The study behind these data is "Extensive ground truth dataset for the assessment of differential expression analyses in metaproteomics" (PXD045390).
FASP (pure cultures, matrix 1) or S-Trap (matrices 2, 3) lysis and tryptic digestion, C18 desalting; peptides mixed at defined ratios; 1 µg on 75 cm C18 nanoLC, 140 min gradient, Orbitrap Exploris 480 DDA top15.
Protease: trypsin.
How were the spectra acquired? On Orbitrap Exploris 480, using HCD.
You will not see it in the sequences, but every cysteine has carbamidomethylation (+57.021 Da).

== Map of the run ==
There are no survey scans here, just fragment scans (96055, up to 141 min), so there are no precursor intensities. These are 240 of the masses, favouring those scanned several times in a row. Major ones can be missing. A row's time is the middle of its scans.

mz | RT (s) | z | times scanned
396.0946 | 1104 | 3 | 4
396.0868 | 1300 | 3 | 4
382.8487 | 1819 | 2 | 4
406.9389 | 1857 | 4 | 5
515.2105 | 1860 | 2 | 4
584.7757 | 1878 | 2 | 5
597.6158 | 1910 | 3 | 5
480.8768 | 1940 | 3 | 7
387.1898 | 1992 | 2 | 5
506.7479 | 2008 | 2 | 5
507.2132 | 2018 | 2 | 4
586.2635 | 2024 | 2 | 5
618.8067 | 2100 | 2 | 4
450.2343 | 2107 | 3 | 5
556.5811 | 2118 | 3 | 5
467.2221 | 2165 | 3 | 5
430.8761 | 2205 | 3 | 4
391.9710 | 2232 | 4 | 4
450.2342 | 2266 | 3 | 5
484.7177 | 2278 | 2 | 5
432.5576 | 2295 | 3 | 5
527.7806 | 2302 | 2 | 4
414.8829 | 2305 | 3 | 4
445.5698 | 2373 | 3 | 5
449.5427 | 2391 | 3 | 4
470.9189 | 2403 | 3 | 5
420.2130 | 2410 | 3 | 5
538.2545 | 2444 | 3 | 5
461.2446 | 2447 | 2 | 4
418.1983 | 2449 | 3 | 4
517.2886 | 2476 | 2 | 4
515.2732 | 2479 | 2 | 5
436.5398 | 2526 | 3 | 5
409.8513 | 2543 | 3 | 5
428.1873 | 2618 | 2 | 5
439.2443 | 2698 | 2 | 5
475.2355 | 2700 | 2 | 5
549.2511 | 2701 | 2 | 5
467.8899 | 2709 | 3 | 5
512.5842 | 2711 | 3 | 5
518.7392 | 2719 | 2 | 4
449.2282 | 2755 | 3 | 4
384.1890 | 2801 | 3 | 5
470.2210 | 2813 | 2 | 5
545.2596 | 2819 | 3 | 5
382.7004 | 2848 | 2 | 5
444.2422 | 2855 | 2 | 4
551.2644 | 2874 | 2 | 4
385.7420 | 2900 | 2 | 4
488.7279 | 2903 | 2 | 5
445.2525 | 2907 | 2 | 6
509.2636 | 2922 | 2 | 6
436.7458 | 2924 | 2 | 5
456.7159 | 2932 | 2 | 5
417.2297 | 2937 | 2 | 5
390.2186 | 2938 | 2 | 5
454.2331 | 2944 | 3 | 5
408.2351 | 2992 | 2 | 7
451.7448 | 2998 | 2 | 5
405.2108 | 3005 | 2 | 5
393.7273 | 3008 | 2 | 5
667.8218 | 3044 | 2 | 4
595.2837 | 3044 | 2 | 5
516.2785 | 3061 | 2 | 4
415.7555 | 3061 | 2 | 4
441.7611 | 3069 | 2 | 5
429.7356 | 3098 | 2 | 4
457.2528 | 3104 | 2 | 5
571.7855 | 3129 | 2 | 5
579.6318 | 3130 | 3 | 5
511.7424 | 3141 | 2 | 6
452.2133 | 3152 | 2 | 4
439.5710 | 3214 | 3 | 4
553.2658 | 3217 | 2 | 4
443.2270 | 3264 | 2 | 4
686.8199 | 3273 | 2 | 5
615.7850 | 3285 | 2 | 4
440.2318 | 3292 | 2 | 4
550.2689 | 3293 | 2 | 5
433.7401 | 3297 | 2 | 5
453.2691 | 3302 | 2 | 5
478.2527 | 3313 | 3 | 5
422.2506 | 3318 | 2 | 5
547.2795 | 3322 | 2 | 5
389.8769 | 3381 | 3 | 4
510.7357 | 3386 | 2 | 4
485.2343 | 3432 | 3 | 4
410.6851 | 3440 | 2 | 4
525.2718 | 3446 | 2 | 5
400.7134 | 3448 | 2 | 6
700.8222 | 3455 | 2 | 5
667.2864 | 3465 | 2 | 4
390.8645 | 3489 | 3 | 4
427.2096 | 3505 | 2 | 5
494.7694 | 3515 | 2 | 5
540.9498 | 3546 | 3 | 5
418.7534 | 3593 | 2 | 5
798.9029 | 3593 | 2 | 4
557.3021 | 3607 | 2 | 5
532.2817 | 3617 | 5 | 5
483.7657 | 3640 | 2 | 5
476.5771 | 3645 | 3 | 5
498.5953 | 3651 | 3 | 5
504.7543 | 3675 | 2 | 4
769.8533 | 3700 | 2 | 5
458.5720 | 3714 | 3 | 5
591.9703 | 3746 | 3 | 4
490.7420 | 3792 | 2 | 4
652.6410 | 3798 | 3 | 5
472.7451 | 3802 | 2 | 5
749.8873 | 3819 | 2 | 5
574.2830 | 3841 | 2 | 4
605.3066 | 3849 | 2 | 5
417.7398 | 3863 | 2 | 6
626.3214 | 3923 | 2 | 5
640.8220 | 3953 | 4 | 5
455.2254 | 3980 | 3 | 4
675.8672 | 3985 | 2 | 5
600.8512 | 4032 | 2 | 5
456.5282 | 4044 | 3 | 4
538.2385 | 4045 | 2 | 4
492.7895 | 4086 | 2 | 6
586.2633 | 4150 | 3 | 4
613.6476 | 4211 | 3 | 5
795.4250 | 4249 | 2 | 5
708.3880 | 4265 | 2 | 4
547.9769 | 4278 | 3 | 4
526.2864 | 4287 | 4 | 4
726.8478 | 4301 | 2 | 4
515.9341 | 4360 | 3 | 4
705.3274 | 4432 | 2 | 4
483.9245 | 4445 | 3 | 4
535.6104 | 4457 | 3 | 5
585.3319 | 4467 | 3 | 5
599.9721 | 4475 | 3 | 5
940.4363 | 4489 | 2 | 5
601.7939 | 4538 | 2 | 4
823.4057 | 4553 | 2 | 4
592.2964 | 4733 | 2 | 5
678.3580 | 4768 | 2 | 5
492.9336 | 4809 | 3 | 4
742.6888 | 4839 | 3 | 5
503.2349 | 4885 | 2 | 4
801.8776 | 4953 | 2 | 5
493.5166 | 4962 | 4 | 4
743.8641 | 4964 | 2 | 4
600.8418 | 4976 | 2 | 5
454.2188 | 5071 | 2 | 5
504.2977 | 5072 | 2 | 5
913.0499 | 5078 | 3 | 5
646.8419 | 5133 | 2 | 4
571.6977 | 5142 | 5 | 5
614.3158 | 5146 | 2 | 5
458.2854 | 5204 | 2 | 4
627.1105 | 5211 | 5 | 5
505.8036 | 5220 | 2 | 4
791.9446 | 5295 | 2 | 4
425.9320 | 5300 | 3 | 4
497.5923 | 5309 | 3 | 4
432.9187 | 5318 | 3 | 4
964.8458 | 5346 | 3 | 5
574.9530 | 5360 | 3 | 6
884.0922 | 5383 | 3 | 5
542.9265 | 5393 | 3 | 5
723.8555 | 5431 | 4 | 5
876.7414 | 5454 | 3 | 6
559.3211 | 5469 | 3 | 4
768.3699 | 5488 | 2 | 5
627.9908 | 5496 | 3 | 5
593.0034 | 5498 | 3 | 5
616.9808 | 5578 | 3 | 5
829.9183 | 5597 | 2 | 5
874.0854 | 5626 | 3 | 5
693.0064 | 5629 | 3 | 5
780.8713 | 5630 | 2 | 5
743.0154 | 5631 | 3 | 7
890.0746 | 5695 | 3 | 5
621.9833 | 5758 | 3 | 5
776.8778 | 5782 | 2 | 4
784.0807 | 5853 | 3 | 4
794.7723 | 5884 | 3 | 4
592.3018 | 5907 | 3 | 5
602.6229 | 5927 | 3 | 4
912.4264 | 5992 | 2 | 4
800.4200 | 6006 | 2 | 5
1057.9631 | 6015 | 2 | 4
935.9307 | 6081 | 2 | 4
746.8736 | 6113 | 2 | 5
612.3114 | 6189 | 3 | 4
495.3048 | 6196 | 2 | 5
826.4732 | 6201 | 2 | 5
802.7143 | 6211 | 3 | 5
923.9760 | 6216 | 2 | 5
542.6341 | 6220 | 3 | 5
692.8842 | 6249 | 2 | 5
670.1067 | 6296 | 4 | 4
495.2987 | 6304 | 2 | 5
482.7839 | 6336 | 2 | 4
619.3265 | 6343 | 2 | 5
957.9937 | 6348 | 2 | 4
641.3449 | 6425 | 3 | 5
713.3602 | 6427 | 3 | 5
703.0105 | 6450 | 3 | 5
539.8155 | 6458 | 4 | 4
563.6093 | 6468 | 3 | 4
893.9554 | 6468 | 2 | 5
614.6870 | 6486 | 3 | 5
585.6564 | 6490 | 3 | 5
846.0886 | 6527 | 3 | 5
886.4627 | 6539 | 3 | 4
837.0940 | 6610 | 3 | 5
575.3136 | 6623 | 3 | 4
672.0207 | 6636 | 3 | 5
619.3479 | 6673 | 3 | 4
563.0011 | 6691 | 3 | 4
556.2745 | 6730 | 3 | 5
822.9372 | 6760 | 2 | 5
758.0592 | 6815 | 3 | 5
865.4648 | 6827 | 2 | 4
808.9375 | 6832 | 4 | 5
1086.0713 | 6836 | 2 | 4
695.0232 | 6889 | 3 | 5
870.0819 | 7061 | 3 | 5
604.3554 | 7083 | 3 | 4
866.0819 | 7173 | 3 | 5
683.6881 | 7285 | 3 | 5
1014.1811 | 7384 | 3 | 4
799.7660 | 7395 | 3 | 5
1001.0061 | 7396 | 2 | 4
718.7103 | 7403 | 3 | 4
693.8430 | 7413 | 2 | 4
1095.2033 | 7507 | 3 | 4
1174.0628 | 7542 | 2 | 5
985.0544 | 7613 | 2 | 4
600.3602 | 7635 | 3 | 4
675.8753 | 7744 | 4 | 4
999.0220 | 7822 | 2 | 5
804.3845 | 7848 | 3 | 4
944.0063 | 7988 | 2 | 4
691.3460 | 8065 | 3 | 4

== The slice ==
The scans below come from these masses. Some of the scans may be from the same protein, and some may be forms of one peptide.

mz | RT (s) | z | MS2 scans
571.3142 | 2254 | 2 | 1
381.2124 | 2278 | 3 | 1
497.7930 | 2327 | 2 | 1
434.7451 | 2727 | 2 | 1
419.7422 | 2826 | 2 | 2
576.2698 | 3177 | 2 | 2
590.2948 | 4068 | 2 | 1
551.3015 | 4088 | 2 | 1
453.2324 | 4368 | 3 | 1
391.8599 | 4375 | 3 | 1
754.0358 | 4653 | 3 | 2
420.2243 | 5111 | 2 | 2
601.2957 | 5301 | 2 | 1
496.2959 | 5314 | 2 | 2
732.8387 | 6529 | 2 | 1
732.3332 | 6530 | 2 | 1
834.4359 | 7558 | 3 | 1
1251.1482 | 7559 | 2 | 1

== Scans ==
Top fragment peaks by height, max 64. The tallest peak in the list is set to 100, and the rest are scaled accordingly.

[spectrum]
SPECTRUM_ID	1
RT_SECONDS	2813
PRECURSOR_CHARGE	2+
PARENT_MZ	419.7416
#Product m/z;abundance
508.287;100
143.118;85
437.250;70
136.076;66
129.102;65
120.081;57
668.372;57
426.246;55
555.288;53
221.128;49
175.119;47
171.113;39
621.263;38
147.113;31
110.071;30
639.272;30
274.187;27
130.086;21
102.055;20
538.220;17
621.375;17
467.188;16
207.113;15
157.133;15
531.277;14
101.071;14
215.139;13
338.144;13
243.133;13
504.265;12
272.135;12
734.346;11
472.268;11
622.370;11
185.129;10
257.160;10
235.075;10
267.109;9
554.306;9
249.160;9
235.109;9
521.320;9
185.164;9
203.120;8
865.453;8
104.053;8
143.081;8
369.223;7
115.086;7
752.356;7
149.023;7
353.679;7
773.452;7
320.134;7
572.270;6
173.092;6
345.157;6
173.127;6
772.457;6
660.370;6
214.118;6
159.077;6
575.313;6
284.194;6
First choice: AVIEGPPR
Estimated confidence: leaning
Source protein: 2-oxoadipate dioxygenase/decarboxylase (RL4587, Q1MAG8, Rhizobium johnstonii), if the peptide is right
Marked peaks: {"102.055": "E immonium", "143.118": "a2", "171.113": "b2", "175.119": "y1", "284.194": "b3", "369.223": "y3", "426.246": "y4", "555.288": "y5", "668.372": "y6"}
Probably mixed in: AEHEATLAYVR/3 at m/z 420.55, with y2 274.187, b3 338.144, y3 437.250, b4 467.188, y4 508.287, y5 621.375, b6 639.272, b7 752.356

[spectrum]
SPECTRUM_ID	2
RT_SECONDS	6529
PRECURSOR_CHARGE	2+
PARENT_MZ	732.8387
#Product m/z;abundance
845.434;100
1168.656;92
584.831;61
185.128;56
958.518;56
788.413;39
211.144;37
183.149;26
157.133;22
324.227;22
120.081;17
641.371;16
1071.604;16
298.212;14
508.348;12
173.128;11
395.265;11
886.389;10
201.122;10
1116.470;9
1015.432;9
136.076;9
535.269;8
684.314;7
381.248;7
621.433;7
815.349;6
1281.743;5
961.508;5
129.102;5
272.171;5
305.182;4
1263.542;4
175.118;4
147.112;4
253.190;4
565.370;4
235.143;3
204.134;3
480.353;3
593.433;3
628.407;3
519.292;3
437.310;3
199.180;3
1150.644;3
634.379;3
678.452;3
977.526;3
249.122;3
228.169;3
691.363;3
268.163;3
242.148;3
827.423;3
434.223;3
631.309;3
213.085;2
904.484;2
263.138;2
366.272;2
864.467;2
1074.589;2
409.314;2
First choice: SLFTEAMSQMYR isolated at M+1
Estimated confidence: leaning
Source protein: 2-oxoadipate dioxygenase/decarboxylase (RL4587, Q1MAG8, Rhizobium johnstonii), if the peptide is right
Marked peaks: {"120.081": "F immonium", "136.076": "Y immonium", "173.128": "a2", "175.118": "y1", "201.122": "b2", "631.309": "b6-H2O", "684.314": "y5", "815.349": "y6", "886.389": "y7", "1015.432": "y8", "1116.470": "y9", "1263.542": "y10"}

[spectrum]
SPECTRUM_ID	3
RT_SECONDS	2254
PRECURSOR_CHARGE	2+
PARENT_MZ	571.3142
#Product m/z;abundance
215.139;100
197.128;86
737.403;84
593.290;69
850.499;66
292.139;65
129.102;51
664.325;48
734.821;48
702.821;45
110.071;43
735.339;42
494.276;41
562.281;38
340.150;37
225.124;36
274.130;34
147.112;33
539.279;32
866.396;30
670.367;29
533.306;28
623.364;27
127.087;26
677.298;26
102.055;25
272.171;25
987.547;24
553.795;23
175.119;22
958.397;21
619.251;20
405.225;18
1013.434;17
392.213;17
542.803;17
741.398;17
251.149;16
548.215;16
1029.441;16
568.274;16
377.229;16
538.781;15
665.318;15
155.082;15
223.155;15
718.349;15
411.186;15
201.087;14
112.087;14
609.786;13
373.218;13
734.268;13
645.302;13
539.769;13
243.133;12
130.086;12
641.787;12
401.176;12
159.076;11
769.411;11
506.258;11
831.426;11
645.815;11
First choice: GPHINHLTPR
Estimated confidence: confident
Source protein: 2-oxoadipate dioxygenase/decarboxylase (RL4587, Q1MAG8, Rhizobium johnstonii)
Marked peaks: {"110.071": "H immonium", "112.087": "R-NH3 immonium", "127.087": "a2", "155.082": "b2", "175.119": "y1", "272.171": "y2", "274.130": "b3-H2O", "292.139": "b3", "373.218": "y3", "377.229": "a4", "405.225": "b4", "494.276": "y8²⁺", "542.803": "y9²⁺", "623.364": "y5", "737.403": "y6", "769.411": "b7", "850.499": "y7", "987.547": "y8"}
Probably mixed in: ELDAM(ox)REDAASNSGTK/3 at m/z 570.92, with y1 147.112, b2 243.133, y4 392.213, y5 506.258, y6 593.290, y7 664.325

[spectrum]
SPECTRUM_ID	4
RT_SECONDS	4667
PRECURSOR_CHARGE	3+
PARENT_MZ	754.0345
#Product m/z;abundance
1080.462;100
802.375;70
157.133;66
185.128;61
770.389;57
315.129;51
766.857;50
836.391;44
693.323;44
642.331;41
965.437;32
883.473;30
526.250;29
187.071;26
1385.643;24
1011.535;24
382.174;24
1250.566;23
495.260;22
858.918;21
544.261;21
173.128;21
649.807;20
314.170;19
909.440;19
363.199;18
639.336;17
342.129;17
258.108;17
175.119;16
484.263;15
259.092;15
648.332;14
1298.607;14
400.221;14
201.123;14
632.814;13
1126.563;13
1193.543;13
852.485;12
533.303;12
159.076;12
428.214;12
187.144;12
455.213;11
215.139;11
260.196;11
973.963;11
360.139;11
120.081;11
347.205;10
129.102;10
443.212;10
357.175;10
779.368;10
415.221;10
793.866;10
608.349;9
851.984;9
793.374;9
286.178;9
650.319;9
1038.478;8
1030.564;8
First choice: ALEETIAFSGDDGAIQGTHTAR
Estimated confidence: confident
Source protein: 2-oxoadipate dioxygenase/decarboxylase (RL4587, Q1MAG8, Rhizobium johnstonii)
Marked peaks: {"120.081": "F immonium", "157.133": "a2", "159.076": "internal GT", "175.119": "y1", "185.128": "b2", "187.144": "internal TI-CO", "215.139": "internal TI", "259.092": "internal EE", "286.178": "a3", "314.170": "b3", "342.129": "internal EET-H2O", "347.205": "y3", "357.175": "internal DGAI", "360.139": "internal EET", "400.221": "internal IQGT", "415.221": "a4", "443.212": "b4", "484.263": "y4", "526.250": "b5-H2O", "544.261": "b5", "639.336": "b6-H2O", "642.331": "y6", "649.807": "y13²⁺", "693.323": "y14²⁺", "766.857": "y15²⁺", "770.389": "y7", "793.374": "y16-H2O²⁺", "793.866": "y16-NH3²⁺", "802.375": "y16²⁺", "858.918": "y17²⁺", "883.473": "y8", "909.440": "y18²⁺", "973.963": "y19²⁺", "1011.535": "y10", "1038.478": "y20²⁺", "1126.563": "y11", "1298.607": "y13", "1385.643": "y14"}

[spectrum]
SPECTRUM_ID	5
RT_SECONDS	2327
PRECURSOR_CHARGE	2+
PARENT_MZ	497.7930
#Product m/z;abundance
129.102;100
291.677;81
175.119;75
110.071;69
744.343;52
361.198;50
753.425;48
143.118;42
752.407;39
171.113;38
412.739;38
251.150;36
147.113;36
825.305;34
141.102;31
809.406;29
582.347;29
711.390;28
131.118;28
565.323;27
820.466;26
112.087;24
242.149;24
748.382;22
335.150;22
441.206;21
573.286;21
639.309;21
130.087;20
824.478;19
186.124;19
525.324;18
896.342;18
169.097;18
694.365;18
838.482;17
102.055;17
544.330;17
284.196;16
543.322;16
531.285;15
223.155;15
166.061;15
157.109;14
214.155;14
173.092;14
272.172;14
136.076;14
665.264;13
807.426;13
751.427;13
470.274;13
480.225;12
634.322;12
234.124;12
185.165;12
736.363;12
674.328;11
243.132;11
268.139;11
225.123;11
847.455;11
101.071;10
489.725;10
First choice: AVIEGPPRR
Estimated confidence: leaning
Source protein: 2-oxoadipate dioxygenase/decarboxylase (RL4587, Q1MAG8, Rhizobium johnstonii), if the peptide is right
Marked peaks: {"102.055": "E immonium", "112.087": "R-NH3 immonium", "143.118": "a2", "157.109": "y1-H2O", "171.113": "b2", "175.119": "y1", "284.196": "b3", "291.677": "y5²⁺", "412.739": "y7²⁺", "525.324": "y4", "565.323": "y5-NH3", "582.347": "y5", "694.365": "y6-NH3", "711.390": "y6", "820.466": "b8", "824.478": "y7"}

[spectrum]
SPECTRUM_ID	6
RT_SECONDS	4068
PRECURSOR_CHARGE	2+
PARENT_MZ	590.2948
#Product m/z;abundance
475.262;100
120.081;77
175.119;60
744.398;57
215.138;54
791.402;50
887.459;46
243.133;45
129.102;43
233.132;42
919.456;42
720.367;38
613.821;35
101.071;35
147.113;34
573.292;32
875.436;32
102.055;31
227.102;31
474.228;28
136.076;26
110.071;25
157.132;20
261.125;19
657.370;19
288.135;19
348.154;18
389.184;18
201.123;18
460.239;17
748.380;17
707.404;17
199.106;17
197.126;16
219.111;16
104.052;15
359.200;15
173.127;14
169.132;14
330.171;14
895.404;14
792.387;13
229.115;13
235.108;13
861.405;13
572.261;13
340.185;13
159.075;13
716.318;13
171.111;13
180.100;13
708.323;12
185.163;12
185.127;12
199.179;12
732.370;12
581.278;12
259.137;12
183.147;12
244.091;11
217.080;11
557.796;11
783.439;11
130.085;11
First choice: M(ox)LQAFVSPDR
Estimated confidence: confident
Source protein: 2-oxoadipate dioxygenase/decarboxylase (RL4587, Q1MAG8, Rhizobium johnstonii)
Marked peaks: {"101.071": "Q immonium", "104.052": "M immonium", "120.081": "F immonium", "175.119": "y1", "197.126": "b2-CH4SO", "233.132": "a2", "261.125": "b2", "389.184": "b3", "460.239": "y8²⁺", "474.228": "y4", "573.292": "y5", "720.367": "y6", "791.402": "y7", "919.456": "y8"}

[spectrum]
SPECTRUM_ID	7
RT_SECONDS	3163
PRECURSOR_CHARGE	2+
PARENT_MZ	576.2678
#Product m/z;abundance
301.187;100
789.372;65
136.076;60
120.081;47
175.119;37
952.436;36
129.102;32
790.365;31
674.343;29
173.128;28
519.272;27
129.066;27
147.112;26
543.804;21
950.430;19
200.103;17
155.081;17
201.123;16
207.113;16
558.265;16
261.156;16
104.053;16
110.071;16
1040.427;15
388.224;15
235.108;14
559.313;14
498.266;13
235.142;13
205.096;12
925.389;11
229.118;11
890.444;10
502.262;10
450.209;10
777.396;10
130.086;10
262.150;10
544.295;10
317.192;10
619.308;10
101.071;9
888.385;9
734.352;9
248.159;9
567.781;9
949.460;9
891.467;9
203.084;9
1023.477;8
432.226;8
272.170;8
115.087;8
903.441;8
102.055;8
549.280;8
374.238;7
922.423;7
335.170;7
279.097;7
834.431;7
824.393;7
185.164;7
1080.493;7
First choice: AGAYDDELAAR
Estimated confidence: confident
Source protein: 2-oxoadipate dioxygenase/decarboxylase (RL4587, Q1MAG8, Rhizobium johnstonii)
Marked peaks: {"101.071": "a2", "102.055": "E immonium", "129.066": "b2", "136.076": "Y immonium", "175.119": "y1", "200.103": "b3", "317.192": "y3", "559.313": "y5", "674.343": "y6", "789.372": "y7", "952.436": "y8", "1023.477": "y9", "1080.493": "y10"}

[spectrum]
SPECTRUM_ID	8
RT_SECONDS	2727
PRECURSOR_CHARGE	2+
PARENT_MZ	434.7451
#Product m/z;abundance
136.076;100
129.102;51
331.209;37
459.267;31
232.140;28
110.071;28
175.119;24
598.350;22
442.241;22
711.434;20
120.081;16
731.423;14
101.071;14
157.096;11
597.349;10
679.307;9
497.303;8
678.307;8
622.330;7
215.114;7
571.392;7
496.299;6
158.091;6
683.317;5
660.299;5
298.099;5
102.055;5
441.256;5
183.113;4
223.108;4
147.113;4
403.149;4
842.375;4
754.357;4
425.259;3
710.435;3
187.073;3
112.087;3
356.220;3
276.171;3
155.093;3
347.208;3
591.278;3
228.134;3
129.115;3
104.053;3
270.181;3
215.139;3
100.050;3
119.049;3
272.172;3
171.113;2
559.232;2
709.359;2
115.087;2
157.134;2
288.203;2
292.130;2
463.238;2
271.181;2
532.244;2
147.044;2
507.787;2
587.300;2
First choice: HCGILLR
Estimated confidence: fairly confident
Source protein: 2-oxoadipate dioxygenase/decarboxylase (RL4587, Q1MAG8, Rhizobium johnstonii)
Marked peaks: {"110.071": "H immonium", "112.087": "R-NH3 immonium", "129.115": "R immonium", "158.091": "y1-NH3", "175.119": "y1", "288.203": "y2", "298.099": "b2", "571.392": "y5", "731.423": "y6"}
Probably mixed in: FKADESYQVGR/3 at m/z 433.88, with y2 232.140, b2 276.171, y3 331.209, b3 347.208, y4 459.267, b5 591.278, y5 622.330, b6 678.307, y6 709.359

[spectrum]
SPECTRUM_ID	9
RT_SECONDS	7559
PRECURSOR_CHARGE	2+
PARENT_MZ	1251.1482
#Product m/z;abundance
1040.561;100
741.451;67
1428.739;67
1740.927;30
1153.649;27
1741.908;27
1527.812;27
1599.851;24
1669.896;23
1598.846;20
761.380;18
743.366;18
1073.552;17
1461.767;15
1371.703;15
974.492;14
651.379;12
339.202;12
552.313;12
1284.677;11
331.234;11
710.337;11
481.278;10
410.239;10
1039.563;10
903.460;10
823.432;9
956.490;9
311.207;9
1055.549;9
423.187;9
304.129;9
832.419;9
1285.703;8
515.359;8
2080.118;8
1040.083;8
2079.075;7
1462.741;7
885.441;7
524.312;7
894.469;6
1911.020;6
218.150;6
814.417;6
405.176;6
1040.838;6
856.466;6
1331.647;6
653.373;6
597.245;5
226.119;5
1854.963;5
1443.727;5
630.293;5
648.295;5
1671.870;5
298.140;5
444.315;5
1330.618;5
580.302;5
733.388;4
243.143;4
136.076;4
First choice: YSATPAGIAAAVGSMLPSDPEALIAK
Estimated confidence: confident
Source protein: 2-oxoadipate dioxygenase/decarboxylase (RL4587, Q1MAG8, Rhizobium johnstonii)
Marked peaks: {"136.076": "Y immonium", "218.150": "y2", "226.119": "internal PAG", "298.140": "internal PEA", "304.129": "b3-H2O", "331.234": "y3", "339.202": "internal PAGI", "405.176": "b4-H2O", "410.239": "internal PAGIA", "423.187": "b4", "444.315": "y4", "481.278": "internal PAGIAA", "515.359": "y5", "630.293": "b7-H2O", "648.295": "b7", "733.388": "a8", "741.451": "y7", "743.366": "b8-H2O", "761.380": "b8", "814.417": "b9-H2O", "832.419": "b9", "856.466": "y8", "885.441": "b10-H2O", "903.460": "b10", "956.490": "b11-H2O", "974.492": "b11", "1040.561": "y10", "1055.549": "b12-H2O", "1073.552": "b12", "1153.649": "y11", "1284.677": "y12", "1371.703": "y13", "1428.739": "y14", "1443.727": "b16-H2O", "1461.767": "b16", "1527.812": "y15", "1598.846": "y16", "1599.851": "y16 iso1", "1669.896": "y17", "1740.927": "y18", "1911.020": "y20", "2079.075": "y22"}

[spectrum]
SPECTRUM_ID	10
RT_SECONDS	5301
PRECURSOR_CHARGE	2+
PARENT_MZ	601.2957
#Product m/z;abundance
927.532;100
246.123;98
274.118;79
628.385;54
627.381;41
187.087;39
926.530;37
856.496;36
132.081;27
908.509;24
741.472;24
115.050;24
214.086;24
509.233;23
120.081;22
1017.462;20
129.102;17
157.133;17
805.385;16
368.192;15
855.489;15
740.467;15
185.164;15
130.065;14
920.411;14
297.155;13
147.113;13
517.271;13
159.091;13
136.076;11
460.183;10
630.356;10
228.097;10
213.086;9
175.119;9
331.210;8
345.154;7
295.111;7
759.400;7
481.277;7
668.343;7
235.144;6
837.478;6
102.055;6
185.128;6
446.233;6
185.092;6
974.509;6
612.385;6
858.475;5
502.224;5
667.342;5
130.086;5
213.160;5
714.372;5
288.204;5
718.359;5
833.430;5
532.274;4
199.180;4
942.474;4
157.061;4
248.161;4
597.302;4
First choice: ALPDSWDELR
Estimated confidence: fairly confident
Source protein: 2-oxoadipate dioxygenase/decarboxylase (RL4587, Q1MAG8, Rhizobium johnstonii)
Marked peaks: {"102.055": "E immonium", "157.133": "a2", "159.091": "W immonium", "175.119": "y1", "185.128": "b2", "288.204": "y2", "509.233": "y8²⁺", "532.274": "y4", "718.359": "y5", "805.385": "y6", "920.411": "y7", "1017.462": "y8"}
Probably mixed in: VIDEKEVEVEIADGVR/3 at m/z 600.65, with b2 213.160, y3 331.210, y4 446.233, y5 517.271, y6 630.356, b6 714.372, y7 759.400, b8 942.474

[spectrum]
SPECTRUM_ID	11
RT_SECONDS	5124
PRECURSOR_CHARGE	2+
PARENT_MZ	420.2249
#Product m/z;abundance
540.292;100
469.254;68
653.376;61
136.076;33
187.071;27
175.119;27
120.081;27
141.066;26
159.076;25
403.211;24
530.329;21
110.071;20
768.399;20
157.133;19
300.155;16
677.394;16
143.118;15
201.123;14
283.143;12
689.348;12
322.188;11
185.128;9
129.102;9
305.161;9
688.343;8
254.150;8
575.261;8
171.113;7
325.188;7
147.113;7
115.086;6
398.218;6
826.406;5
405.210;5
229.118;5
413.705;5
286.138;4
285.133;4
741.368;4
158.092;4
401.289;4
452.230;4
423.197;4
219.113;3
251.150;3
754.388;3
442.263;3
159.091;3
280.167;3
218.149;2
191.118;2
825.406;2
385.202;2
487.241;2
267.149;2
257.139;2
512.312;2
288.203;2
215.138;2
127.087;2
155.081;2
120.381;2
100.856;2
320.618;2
First choice: ADLAFFR
Estimated confidence: fairly confident
Source protein: 2-oxoadipate dioxygenase/decarboxylase (RL4587, Q1MAG8, Rhizobium johnstonii)
Marked peaks: {"120.081": "F immonium", "157.133": "internal LA-CO", "158.092": "y1-NH3", "159.076": "a2", "175.119": "y1", "185.128": "internal LA", "187.071": "b2", "191.118": "internal AF-CO", "201.123": "internal DL-CO", "219.113": "internal AF", "229.118": "internal DL", "300.155": "b3", "305.161": "y2-NH3", "322.188": "y2", "452.230": "y3-NH3", "469.254": "y3", "540.292": "y4", "653.376": "y5", "768.399": "y6"}
Probably mixed in: VALFHLGDPMR/3 at m/z 419.23, with b2 171.113, y3 403.211, y5 575.261, y6 688.343, y7 825.406

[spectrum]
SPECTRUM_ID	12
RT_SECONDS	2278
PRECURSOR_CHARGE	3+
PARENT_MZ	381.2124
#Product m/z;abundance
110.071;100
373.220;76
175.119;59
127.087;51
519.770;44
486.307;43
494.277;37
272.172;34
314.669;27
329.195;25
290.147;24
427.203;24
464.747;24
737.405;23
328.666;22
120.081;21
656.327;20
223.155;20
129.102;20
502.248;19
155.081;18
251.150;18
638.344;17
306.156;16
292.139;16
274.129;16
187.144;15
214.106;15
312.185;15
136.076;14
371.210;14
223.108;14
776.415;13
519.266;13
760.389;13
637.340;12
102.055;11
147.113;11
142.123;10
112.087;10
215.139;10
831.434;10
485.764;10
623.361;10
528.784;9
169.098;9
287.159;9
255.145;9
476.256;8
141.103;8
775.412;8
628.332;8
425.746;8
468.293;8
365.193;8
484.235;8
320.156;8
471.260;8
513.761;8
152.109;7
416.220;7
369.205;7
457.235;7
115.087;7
Same neutral mass as scan 3, in a different charge state and at about the same time. Shared peaks include that scan's b2, b3, y1, y2, y3, y5, y6 and y8²⁺.
First choice: GPHINHLTPR
Estimated confidence: confident
Source protein: 2-oxoadipate dioxygenase/decarboxylase (RL4587, Q1MAG8, Rhizobium johnstonii)
Marked peaks: {"110.071": "H immonium", "112.087": "R-NH3 immonium", "127.087": "a2", "155.081": "b2", "175.119": "y1", "187.144": "internal LT-CO", "215.139": "internal LT", "223.155": "internal HI-CO", "251.150": "internal HI", "255.145": "y2-NH3", "272.172": "y2", "274.129": "b3-H2O", "292.139": "b3", "312.185": "y5²⁺", "320.156": "b6-NH3²⁺", "328.666": "b6²⁺", "365.193": "internal HIN", "369.205": "y6²⁺", "373.220": "y3", "425.746": "y7²⁺", "468.293": "y4-H2O", "485.764": "y8-NH3²⁺", "486.307": "y4", "494.277": "y8²⁺", "502.248": "internal HINH", "519.266": "b5", "623.361": "y5", "628.332": "a6", "656.327": "b6", "737.405": "y6"}

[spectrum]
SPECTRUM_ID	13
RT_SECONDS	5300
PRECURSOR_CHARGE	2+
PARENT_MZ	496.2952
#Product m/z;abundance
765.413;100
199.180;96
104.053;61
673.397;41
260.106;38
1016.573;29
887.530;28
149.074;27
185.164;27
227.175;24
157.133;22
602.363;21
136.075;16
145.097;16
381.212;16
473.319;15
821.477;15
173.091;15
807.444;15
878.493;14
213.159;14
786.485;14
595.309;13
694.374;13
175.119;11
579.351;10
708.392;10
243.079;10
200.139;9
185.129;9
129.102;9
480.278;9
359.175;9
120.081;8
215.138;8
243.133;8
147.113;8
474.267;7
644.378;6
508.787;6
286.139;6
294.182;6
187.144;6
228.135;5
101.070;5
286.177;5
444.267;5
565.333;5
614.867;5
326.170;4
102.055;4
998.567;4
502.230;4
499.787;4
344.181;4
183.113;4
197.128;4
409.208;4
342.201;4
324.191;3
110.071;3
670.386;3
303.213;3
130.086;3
First choice: LIADVVSFK
Estimated confidence: leaning
Alternatives: LLADVVSFK - doubtful
I/L variants: identical fragment masses.
Source protein: 2-oxoadipate dioxygenase/decarboxylase (RL4587, Q1MAG8, Rhizobium johnstonii)
Marked peaks for the leading candidate: {"120.081": "F immonium", "129.102": "y1-H2O", "130.086": "y1-NH3", "147.113": "y1", "199.180": "a2", "227.175": "b2", "286.139": "internal ADV", "286.177": "internal VVS", "294.182": "y2", "381.212": "y3", "480.278": "y4", "579.351": "y5", "694.374": "y6", "765.413": "y7", "878.493": "y8"}
Probably mixed in: MQVIETLAEGLKR/3 at m/z 496.61, with y1 175.119, b2 260.106, y2 303.213, b3 359.175, y4 473.319, y5 602.363, y6 673.397, y7 786.485, y8 887.530, y9 1016.573

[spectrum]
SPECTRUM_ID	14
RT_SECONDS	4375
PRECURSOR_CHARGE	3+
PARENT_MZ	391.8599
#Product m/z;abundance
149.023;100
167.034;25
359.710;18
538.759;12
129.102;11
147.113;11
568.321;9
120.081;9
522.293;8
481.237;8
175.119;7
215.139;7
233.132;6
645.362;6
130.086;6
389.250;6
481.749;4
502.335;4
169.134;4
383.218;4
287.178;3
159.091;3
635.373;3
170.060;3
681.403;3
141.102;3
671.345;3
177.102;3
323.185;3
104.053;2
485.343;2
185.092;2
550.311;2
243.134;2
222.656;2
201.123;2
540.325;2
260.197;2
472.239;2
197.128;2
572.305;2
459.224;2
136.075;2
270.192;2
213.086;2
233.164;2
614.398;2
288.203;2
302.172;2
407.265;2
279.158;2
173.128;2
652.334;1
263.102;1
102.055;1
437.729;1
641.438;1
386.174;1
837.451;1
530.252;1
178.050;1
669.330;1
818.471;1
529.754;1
First choice: PDSWDELRR
Estimated confidence: fairly confident
Source protein: 2-oxoadipate dioxygenase/decarboxylase (RL4587, Q1MAG8, Rhizobium johnstonii)
Marked peaks: {"102.055": "E immonium", "159.091": "W immonium", "175.119": "y1", "185.092": "a2", "213.086": "b2", "222.656": "y3²⁺", "287.178": "y4²⁺", "437.729": "y6²⁺", "472.239": "y7-H2O²⁺", "529.754": "y8-H2O²⁺", "530.252": "y8-NH3²⁺", "538.759": "y8²⁺", "671.345": "y5-NH3"}

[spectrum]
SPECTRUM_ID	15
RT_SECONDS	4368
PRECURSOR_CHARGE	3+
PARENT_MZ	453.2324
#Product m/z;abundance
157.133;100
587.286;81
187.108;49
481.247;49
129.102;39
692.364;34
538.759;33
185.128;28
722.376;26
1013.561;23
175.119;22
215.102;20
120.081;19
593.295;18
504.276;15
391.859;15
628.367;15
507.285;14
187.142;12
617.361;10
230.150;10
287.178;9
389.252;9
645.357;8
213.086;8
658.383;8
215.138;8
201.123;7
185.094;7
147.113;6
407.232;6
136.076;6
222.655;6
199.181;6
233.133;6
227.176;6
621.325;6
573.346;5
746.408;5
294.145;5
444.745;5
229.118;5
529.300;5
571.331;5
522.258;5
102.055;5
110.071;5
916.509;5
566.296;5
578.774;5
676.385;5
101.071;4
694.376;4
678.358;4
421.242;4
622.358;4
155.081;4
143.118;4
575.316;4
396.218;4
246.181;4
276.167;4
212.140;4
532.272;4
Relative to scan 10, the neutral mass is about 156.10 Da heavier. The peaks in common include scan 10's b2 and y1. Moved by the same mass, divided by the ion's charge: that scan's y8²⁺ to 587.286 (y9²⁺ here).
First choice: ALPDSWDELRR
Estimated confidence: confident
Source protein: 2-oxoadipate dioxygenase/decarboxylase (RL4587, Q1MAG8, Rhizobium johnstonii)
Marked peaks: {"102.055": "E immonium", "157.133": "a2", "175.119": "y1", "185.128": "b2", "222.655": "y3²⁺", "287.178": "y4²⁺", "391.859": "y9³⁺", "481.247": "y7²⁺", "538.759": "y8²⁺", "573.346": "y4", "578.774": "y9-NH3²⁺", "587.286": "y9²⁺"}
Probably mixed in: ITKPGLELDLTR/3 at m/z 452.60, with b2 215.138, y2 276.167, y3 389.252, y4 504.276, y5 617.361, y6 746.408, y8 916.509, y9 1013.561

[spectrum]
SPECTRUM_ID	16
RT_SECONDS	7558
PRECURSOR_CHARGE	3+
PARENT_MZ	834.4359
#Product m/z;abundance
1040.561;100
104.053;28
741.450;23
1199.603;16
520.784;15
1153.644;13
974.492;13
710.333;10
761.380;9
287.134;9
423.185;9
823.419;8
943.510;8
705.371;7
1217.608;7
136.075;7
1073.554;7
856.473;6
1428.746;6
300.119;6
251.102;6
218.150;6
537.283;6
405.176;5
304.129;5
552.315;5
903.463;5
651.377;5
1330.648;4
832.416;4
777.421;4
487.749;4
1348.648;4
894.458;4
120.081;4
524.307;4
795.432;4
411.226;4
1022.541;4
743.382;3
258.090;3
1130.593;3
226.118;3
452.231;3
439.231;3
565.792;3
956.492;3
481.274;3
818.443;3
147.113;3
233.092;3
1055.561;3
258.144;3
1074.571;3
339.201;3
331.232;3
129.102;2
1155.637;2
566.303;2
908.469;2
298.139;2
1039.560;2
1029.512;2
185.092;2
The same neutral mass as scan 9, in a different charge state and at about the same time. Shared peaks include scan 9's b12, y2, y3, y7, y8, y10, y11 and y14.
First choice: YSATPAGIAAAVGSMLPSDPEALIAK
Estimated confidence: confident
Source protein: 2-oxoadipate dioxygenase/decarboxylase (RL4587, Q1MAG8, Rhizobium johnstonii)
Marked peaks: {"104.053": "M immonium", "129.102": "y1-H2O", "136.075": "Y immonium", "147.113": "y1", "185.092": "internal PS", "218.150": "y2", "226.118": "internal PAG", "233.092": "b2-H2O", "251.102": "b2", "298.139": "internal PEA", "300.119": "internal PSD", "304.129": "b3-H2O", "331.232": "y3", "339.201": "internal PAGI", "405.176": "b4-H2O", "411.226": "internal PEAL", "423.185": "b4", "481.274": "internal PAGIAA", "520.784": "y10²⁺", "524.307": "internal PEALI", "741.450": "y7", "743.382": "b8-H2O", "761.380": "b8", "832.416": "b9", "856.473": "y8", "903.463": "b10", "943.510": "y9", "956.492": "b11-H2O", "974.492": "b11", "1022.541": "y10-H2O", "1040.561": "y10", "1055.561": "b12-H2O", "1073.554": "b12", "1130.593": "b13", "1153.644": "y11", "1199.603": "b14-H2O", "1217.608": "b14", "1330.648": "b15-H2O", "1348.648": "b15", "1428.746": "y14"}

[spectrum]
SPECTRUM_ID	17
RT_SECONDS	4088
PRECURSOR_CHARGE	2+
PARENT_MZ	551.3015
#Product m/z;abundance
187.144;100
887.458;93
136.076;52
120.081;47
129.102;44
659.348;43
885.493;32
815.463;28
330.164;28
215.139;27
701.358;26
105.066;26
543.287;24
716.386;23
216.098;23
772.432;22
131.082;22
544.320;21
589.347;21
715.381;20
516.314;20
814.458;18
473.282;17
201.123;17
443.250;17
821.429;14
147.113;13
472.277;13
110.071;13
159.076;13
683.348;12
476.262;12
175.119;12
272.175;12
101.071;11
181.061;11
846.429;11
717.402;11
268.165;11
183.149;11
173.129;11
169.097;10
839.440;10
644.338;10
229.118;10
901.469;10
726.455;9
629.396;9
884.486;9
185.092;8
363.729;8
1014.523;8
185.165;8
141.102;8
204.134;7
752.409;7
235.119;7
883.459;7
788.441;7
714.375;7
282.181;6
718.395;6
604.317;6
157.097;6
First choice: TLDIDAVQAR
Estimated confidence: confident
Source protein: 2-oxoadipate dioxygenase/decarboxylase (RL4587, Q1MAG8, Rhizobium johnstonii)
Marked peaks: {"101.071": "Q immonium", "175.119": "y1", "187.144": "a2", "215.139": "b2", "330.164": "b3", "443.250": "b4", "473.282": "y4", "544.320": "y5", "659.348": "y6", "772.432": "y7", "887.458": "y8"}
Probably mixed in: HPLQLYSLGTPNGQK/3 at m/z 551.63, with y1 147.113, b2 235.119, b4 476.262, y5 543.287, b5 589.347, y6 644.338, y7 701.358, b6 752.409, b7 839.440, y9 901.469

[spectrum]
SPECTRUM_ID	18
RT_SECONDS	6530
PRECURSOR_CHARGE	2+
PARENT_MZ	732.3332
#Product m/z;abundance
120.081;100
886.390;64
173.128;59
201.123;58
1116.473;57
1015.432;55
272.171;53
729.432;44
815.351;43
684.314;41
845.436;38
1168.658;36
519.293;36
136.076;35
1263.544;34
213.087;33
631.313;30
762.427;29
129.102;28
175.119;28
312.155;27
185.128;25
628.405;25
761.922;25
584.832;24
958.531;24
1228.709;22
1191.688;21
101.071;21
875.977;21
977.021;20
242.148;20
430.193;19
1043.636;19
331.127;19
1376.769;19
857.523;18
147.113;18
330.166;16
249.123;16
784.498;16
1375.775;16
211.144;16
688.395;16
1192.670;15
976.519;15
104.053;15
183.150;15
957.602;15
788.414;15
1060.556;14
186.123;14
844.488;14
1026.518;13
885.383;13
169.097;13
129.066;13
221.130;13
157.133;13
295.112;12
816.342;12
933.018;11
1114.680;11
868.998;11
First choice: SLFTEAMSQMYR
Estimated confidence: confident
Source protein: 2-oxoadipate dioxygenase/decarboxylase (RL4587, Q1MAG8, Rhizobium johnstonii)
Marked peaks: {"101.071": "Q immonium", "104.053": "M immonium", "120.081": "F immonium", "136.076": "Y immonium", "173.128": "a2", "175.119": "y1", "201.123": "b2", "631.313": "b6-H2O", "684.314": "y5", "815.351": "y6", "886.390": "y7", "1015.432": "y8", "1116.473": "y9", "1263.544": "y10"}
Probably mixed in: GAISENVFFNASVKPLPGFAK/3 at m/z 731.73, with b2 129.066, y1 147.113, b3 242.148, y5 519.293, y7 729.432, y8 857.523, y12 1228.709, y13 1375.775

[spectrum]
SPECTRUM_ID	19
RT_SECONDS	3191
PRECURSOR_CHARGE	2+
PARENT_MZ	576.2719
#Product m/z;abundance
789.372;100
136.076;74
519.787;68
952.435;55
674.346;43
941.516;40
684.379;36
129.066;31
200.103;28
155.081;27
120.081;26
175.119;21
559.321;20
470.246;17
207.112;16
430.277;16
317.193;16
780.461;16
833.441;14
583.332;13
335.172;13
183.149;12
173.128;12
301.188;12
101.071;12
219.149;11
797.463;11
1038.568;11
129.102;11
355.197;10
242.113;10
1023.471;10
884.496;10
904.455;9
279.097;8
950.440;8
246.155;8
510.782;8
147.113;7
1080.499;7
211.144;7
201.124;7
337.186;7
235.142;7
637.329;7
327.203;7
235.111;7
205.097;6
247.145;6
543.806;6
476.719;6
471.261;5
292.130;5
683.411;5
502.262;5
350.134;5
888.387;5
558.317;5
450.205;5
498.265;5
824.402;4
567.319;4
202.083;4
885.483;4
The same precursor as scan 7 and at about the same time. Recurring here: that scan's y1, y3, y5, y6, y7, y8, y9 and y10.
First choice: AGAYDDELAAR
Estimated confidence: confident
Source protein: 2-oxoadipate dioxygenase/decarboxylase (RL4587, Q1MAG8, Rhizobium johnstonii)
Marked peaks: {"101.071": "a2", "129.066": "b2", "136.076": "Y immonium", "175.119": "y1", "200.103": "b3", "246.155": "y2", "279.097": "internal YD", "292.130": "internal GAY", "317.193": "y3", "350.134": "internal AYD", "430.277": "y4", "476.719": "y8²⁺", "559.321": "y5", "674.346": "y6", "789.372": "y7", "952.435": "y8", "1023.471": "y9", "1080.499": "y10"}
Probably mixed in: LPGSITIGHTR/2 at m/z 576.33, with b2 211.144, b4 355.197, y4 470.246, y5 583.332, y6 684.379, y7 797.463, y8 884.496, y9 941.516, y10 1038.568

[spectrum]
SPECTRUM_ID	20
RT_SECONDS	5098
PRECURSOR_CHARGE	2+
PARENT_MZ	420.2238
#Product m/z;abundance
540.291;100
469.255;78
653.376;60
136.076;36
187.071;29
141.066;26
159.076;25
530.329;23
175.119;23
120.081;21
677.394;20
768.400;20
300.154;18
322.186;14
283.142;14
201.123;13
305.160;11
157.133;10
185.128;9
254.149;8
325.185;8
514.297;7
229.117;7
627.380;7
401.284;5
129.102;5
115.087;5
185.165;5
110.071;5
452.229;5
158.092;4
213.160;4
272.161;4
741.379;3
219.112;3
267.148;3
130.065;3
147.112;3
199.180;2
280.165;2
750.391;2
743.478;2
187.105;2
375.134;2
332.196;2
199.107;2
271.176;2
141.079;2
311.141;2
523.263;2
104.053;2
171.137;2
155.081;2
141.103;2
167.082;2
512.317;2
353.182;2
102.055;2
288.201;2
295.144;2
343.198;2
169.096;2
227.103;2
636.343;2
Same precursor as scan 11 and at about the same time. The peaks in common include scan 11's b2, b3, y1, y2, y3, y4, y5 and y6.
First choice: ADLAFFR
Estimated confidence: fairly confident
Source protein: 2-oxoadipate dioxygenase/decarboxylase (RL4587, Q1MAG8, Rhizobium johnstonii)
Marked peaks: {"120.081": "F immonium", "157.133": "internal LA-CO", "158.092": "y1-NH3", "159.076": "a2", "175.119": "y1", "185.128": "internal LA", "187.071": "b2", "201.123": "internal DL-CO", "219.112": "internal AF", "229.117": "internal DL", "267.148": "internal FF-CO", "272.161": "a3", "295.144": "internal FF", "300.154": "b3", "305.160": "y2-NH3", "322.186": "y2", "332.196": "internal LAF", "353.182": "b4-H2O", "452.229": "y3-NH3", "469.255": "y3", "523.263": "y4-NH3", "540.291": "y4", "636.343": "y5-NH3", "653.376": "y5", "750.391": "y6-H2O", "768.400": "y6"}

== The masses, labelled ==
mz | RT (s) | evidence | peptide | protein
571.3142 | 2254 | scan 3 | GPHINHLTPR | 2-oxoadipate dioxygenase/decarboxylase (Q1MAG8)
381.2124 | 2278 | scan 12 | GPHINHLTPR | 2-oxoadipate dioxygenase/decarboxylase (Q1MAG8)
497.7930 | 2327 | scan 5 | AVIEGPPRR (uncertain) | 2-oxoadipate dioxygenase/decarboxylase (Q1MAG8), if the peptide is right
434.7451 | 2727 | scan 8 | HCGILLR | 2-oxoadipate dioxygenase/decarboxylase (Q1MAG8)
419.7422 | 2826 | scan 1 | AVIEGPPR (uncertain) | 2-oxoadipate dioxygenase/decarboxylase (Q1MAG8), if the peptide is right
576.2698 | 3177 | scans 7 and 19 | AGAYDDELAAR | 2-oxoadipate dioxygenase/decarboxylase (Q1MAG8)
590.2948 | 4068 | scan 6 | M(ox)LQAFVSPDR | 2-oxoadipate dioxygenase/decarboxylase (Q1MAG8)
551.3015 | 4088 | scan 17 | TLDIDAVQAR | 2-oxoadipate dioxygenase/decarboxylase (Q1MAG8)
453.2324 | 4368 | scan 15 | ALPDSWDELRR | 2-oxoadipate dioxygenase/decarboxylase (Q1MAG8)
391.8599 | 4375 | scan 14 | PDSWDELRR | 2-oxoadipate dioxygenase/decarboxylase (Q1MAG8)
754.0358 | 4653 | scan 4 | ALEETIAFSGDDGAIQGTHTAR | 2-oxoadipate dioxygenase/decarboxylase (Q1MAG8)
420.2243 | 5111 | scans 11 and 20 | ADLAFFR | 2-oxoadipate dioxygenase/decarboxylase (Q1MAG8)
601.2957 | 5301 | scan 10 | ALPDSWDELR | 2-oxoadipate dioxygenase/decarboxylase (Q1MAG8)
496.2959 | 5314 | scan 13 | LIADVVSFK (I or L uncertain) | 2-oxoadipate dioxygenase/decarboxylase (Q1MAG8)
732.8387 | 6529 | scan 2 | SLFTEAMSQMYR isolated at M+1 (uncertain) | 2-oxoadipate dioxygenase/decarboxylase (Q1MAG8), if the peptide is right
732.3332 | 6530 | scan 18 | SLFTEAMSQMYR | 2-oxoadipate dioxygenase/decarboxylase (Q1MAG8)
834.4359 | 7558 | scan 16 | YSATPAGIAAAVGSMLPSDPEALIAK | 2-oxoadipate dioxygenase/decarboxylase (Q1MAG8)
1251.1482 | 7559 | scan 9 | YSATPAGIAAAVGSMLPSDPEALIAK | 2-oxoadipate dioxygenase/decarboxylase (Q1MAG8)

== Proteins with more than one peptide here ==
- Scans 3, 4, 6, 7, 8, 9, 10, 11, 12, 13, 14, 15, 16, 17, 18, 19 and 20: 13 peptides of 2-oxoadipate dioxygenase/decarboxylase (RL4587, Q1MAG8, Rhizobium johnstonii). These scans cover residues 7-16, 19-30, 217-245, 264-270, 276-297, 336-346 and 349-392 of its 476 residues. Scans 1, 2 and 5 may belong here too.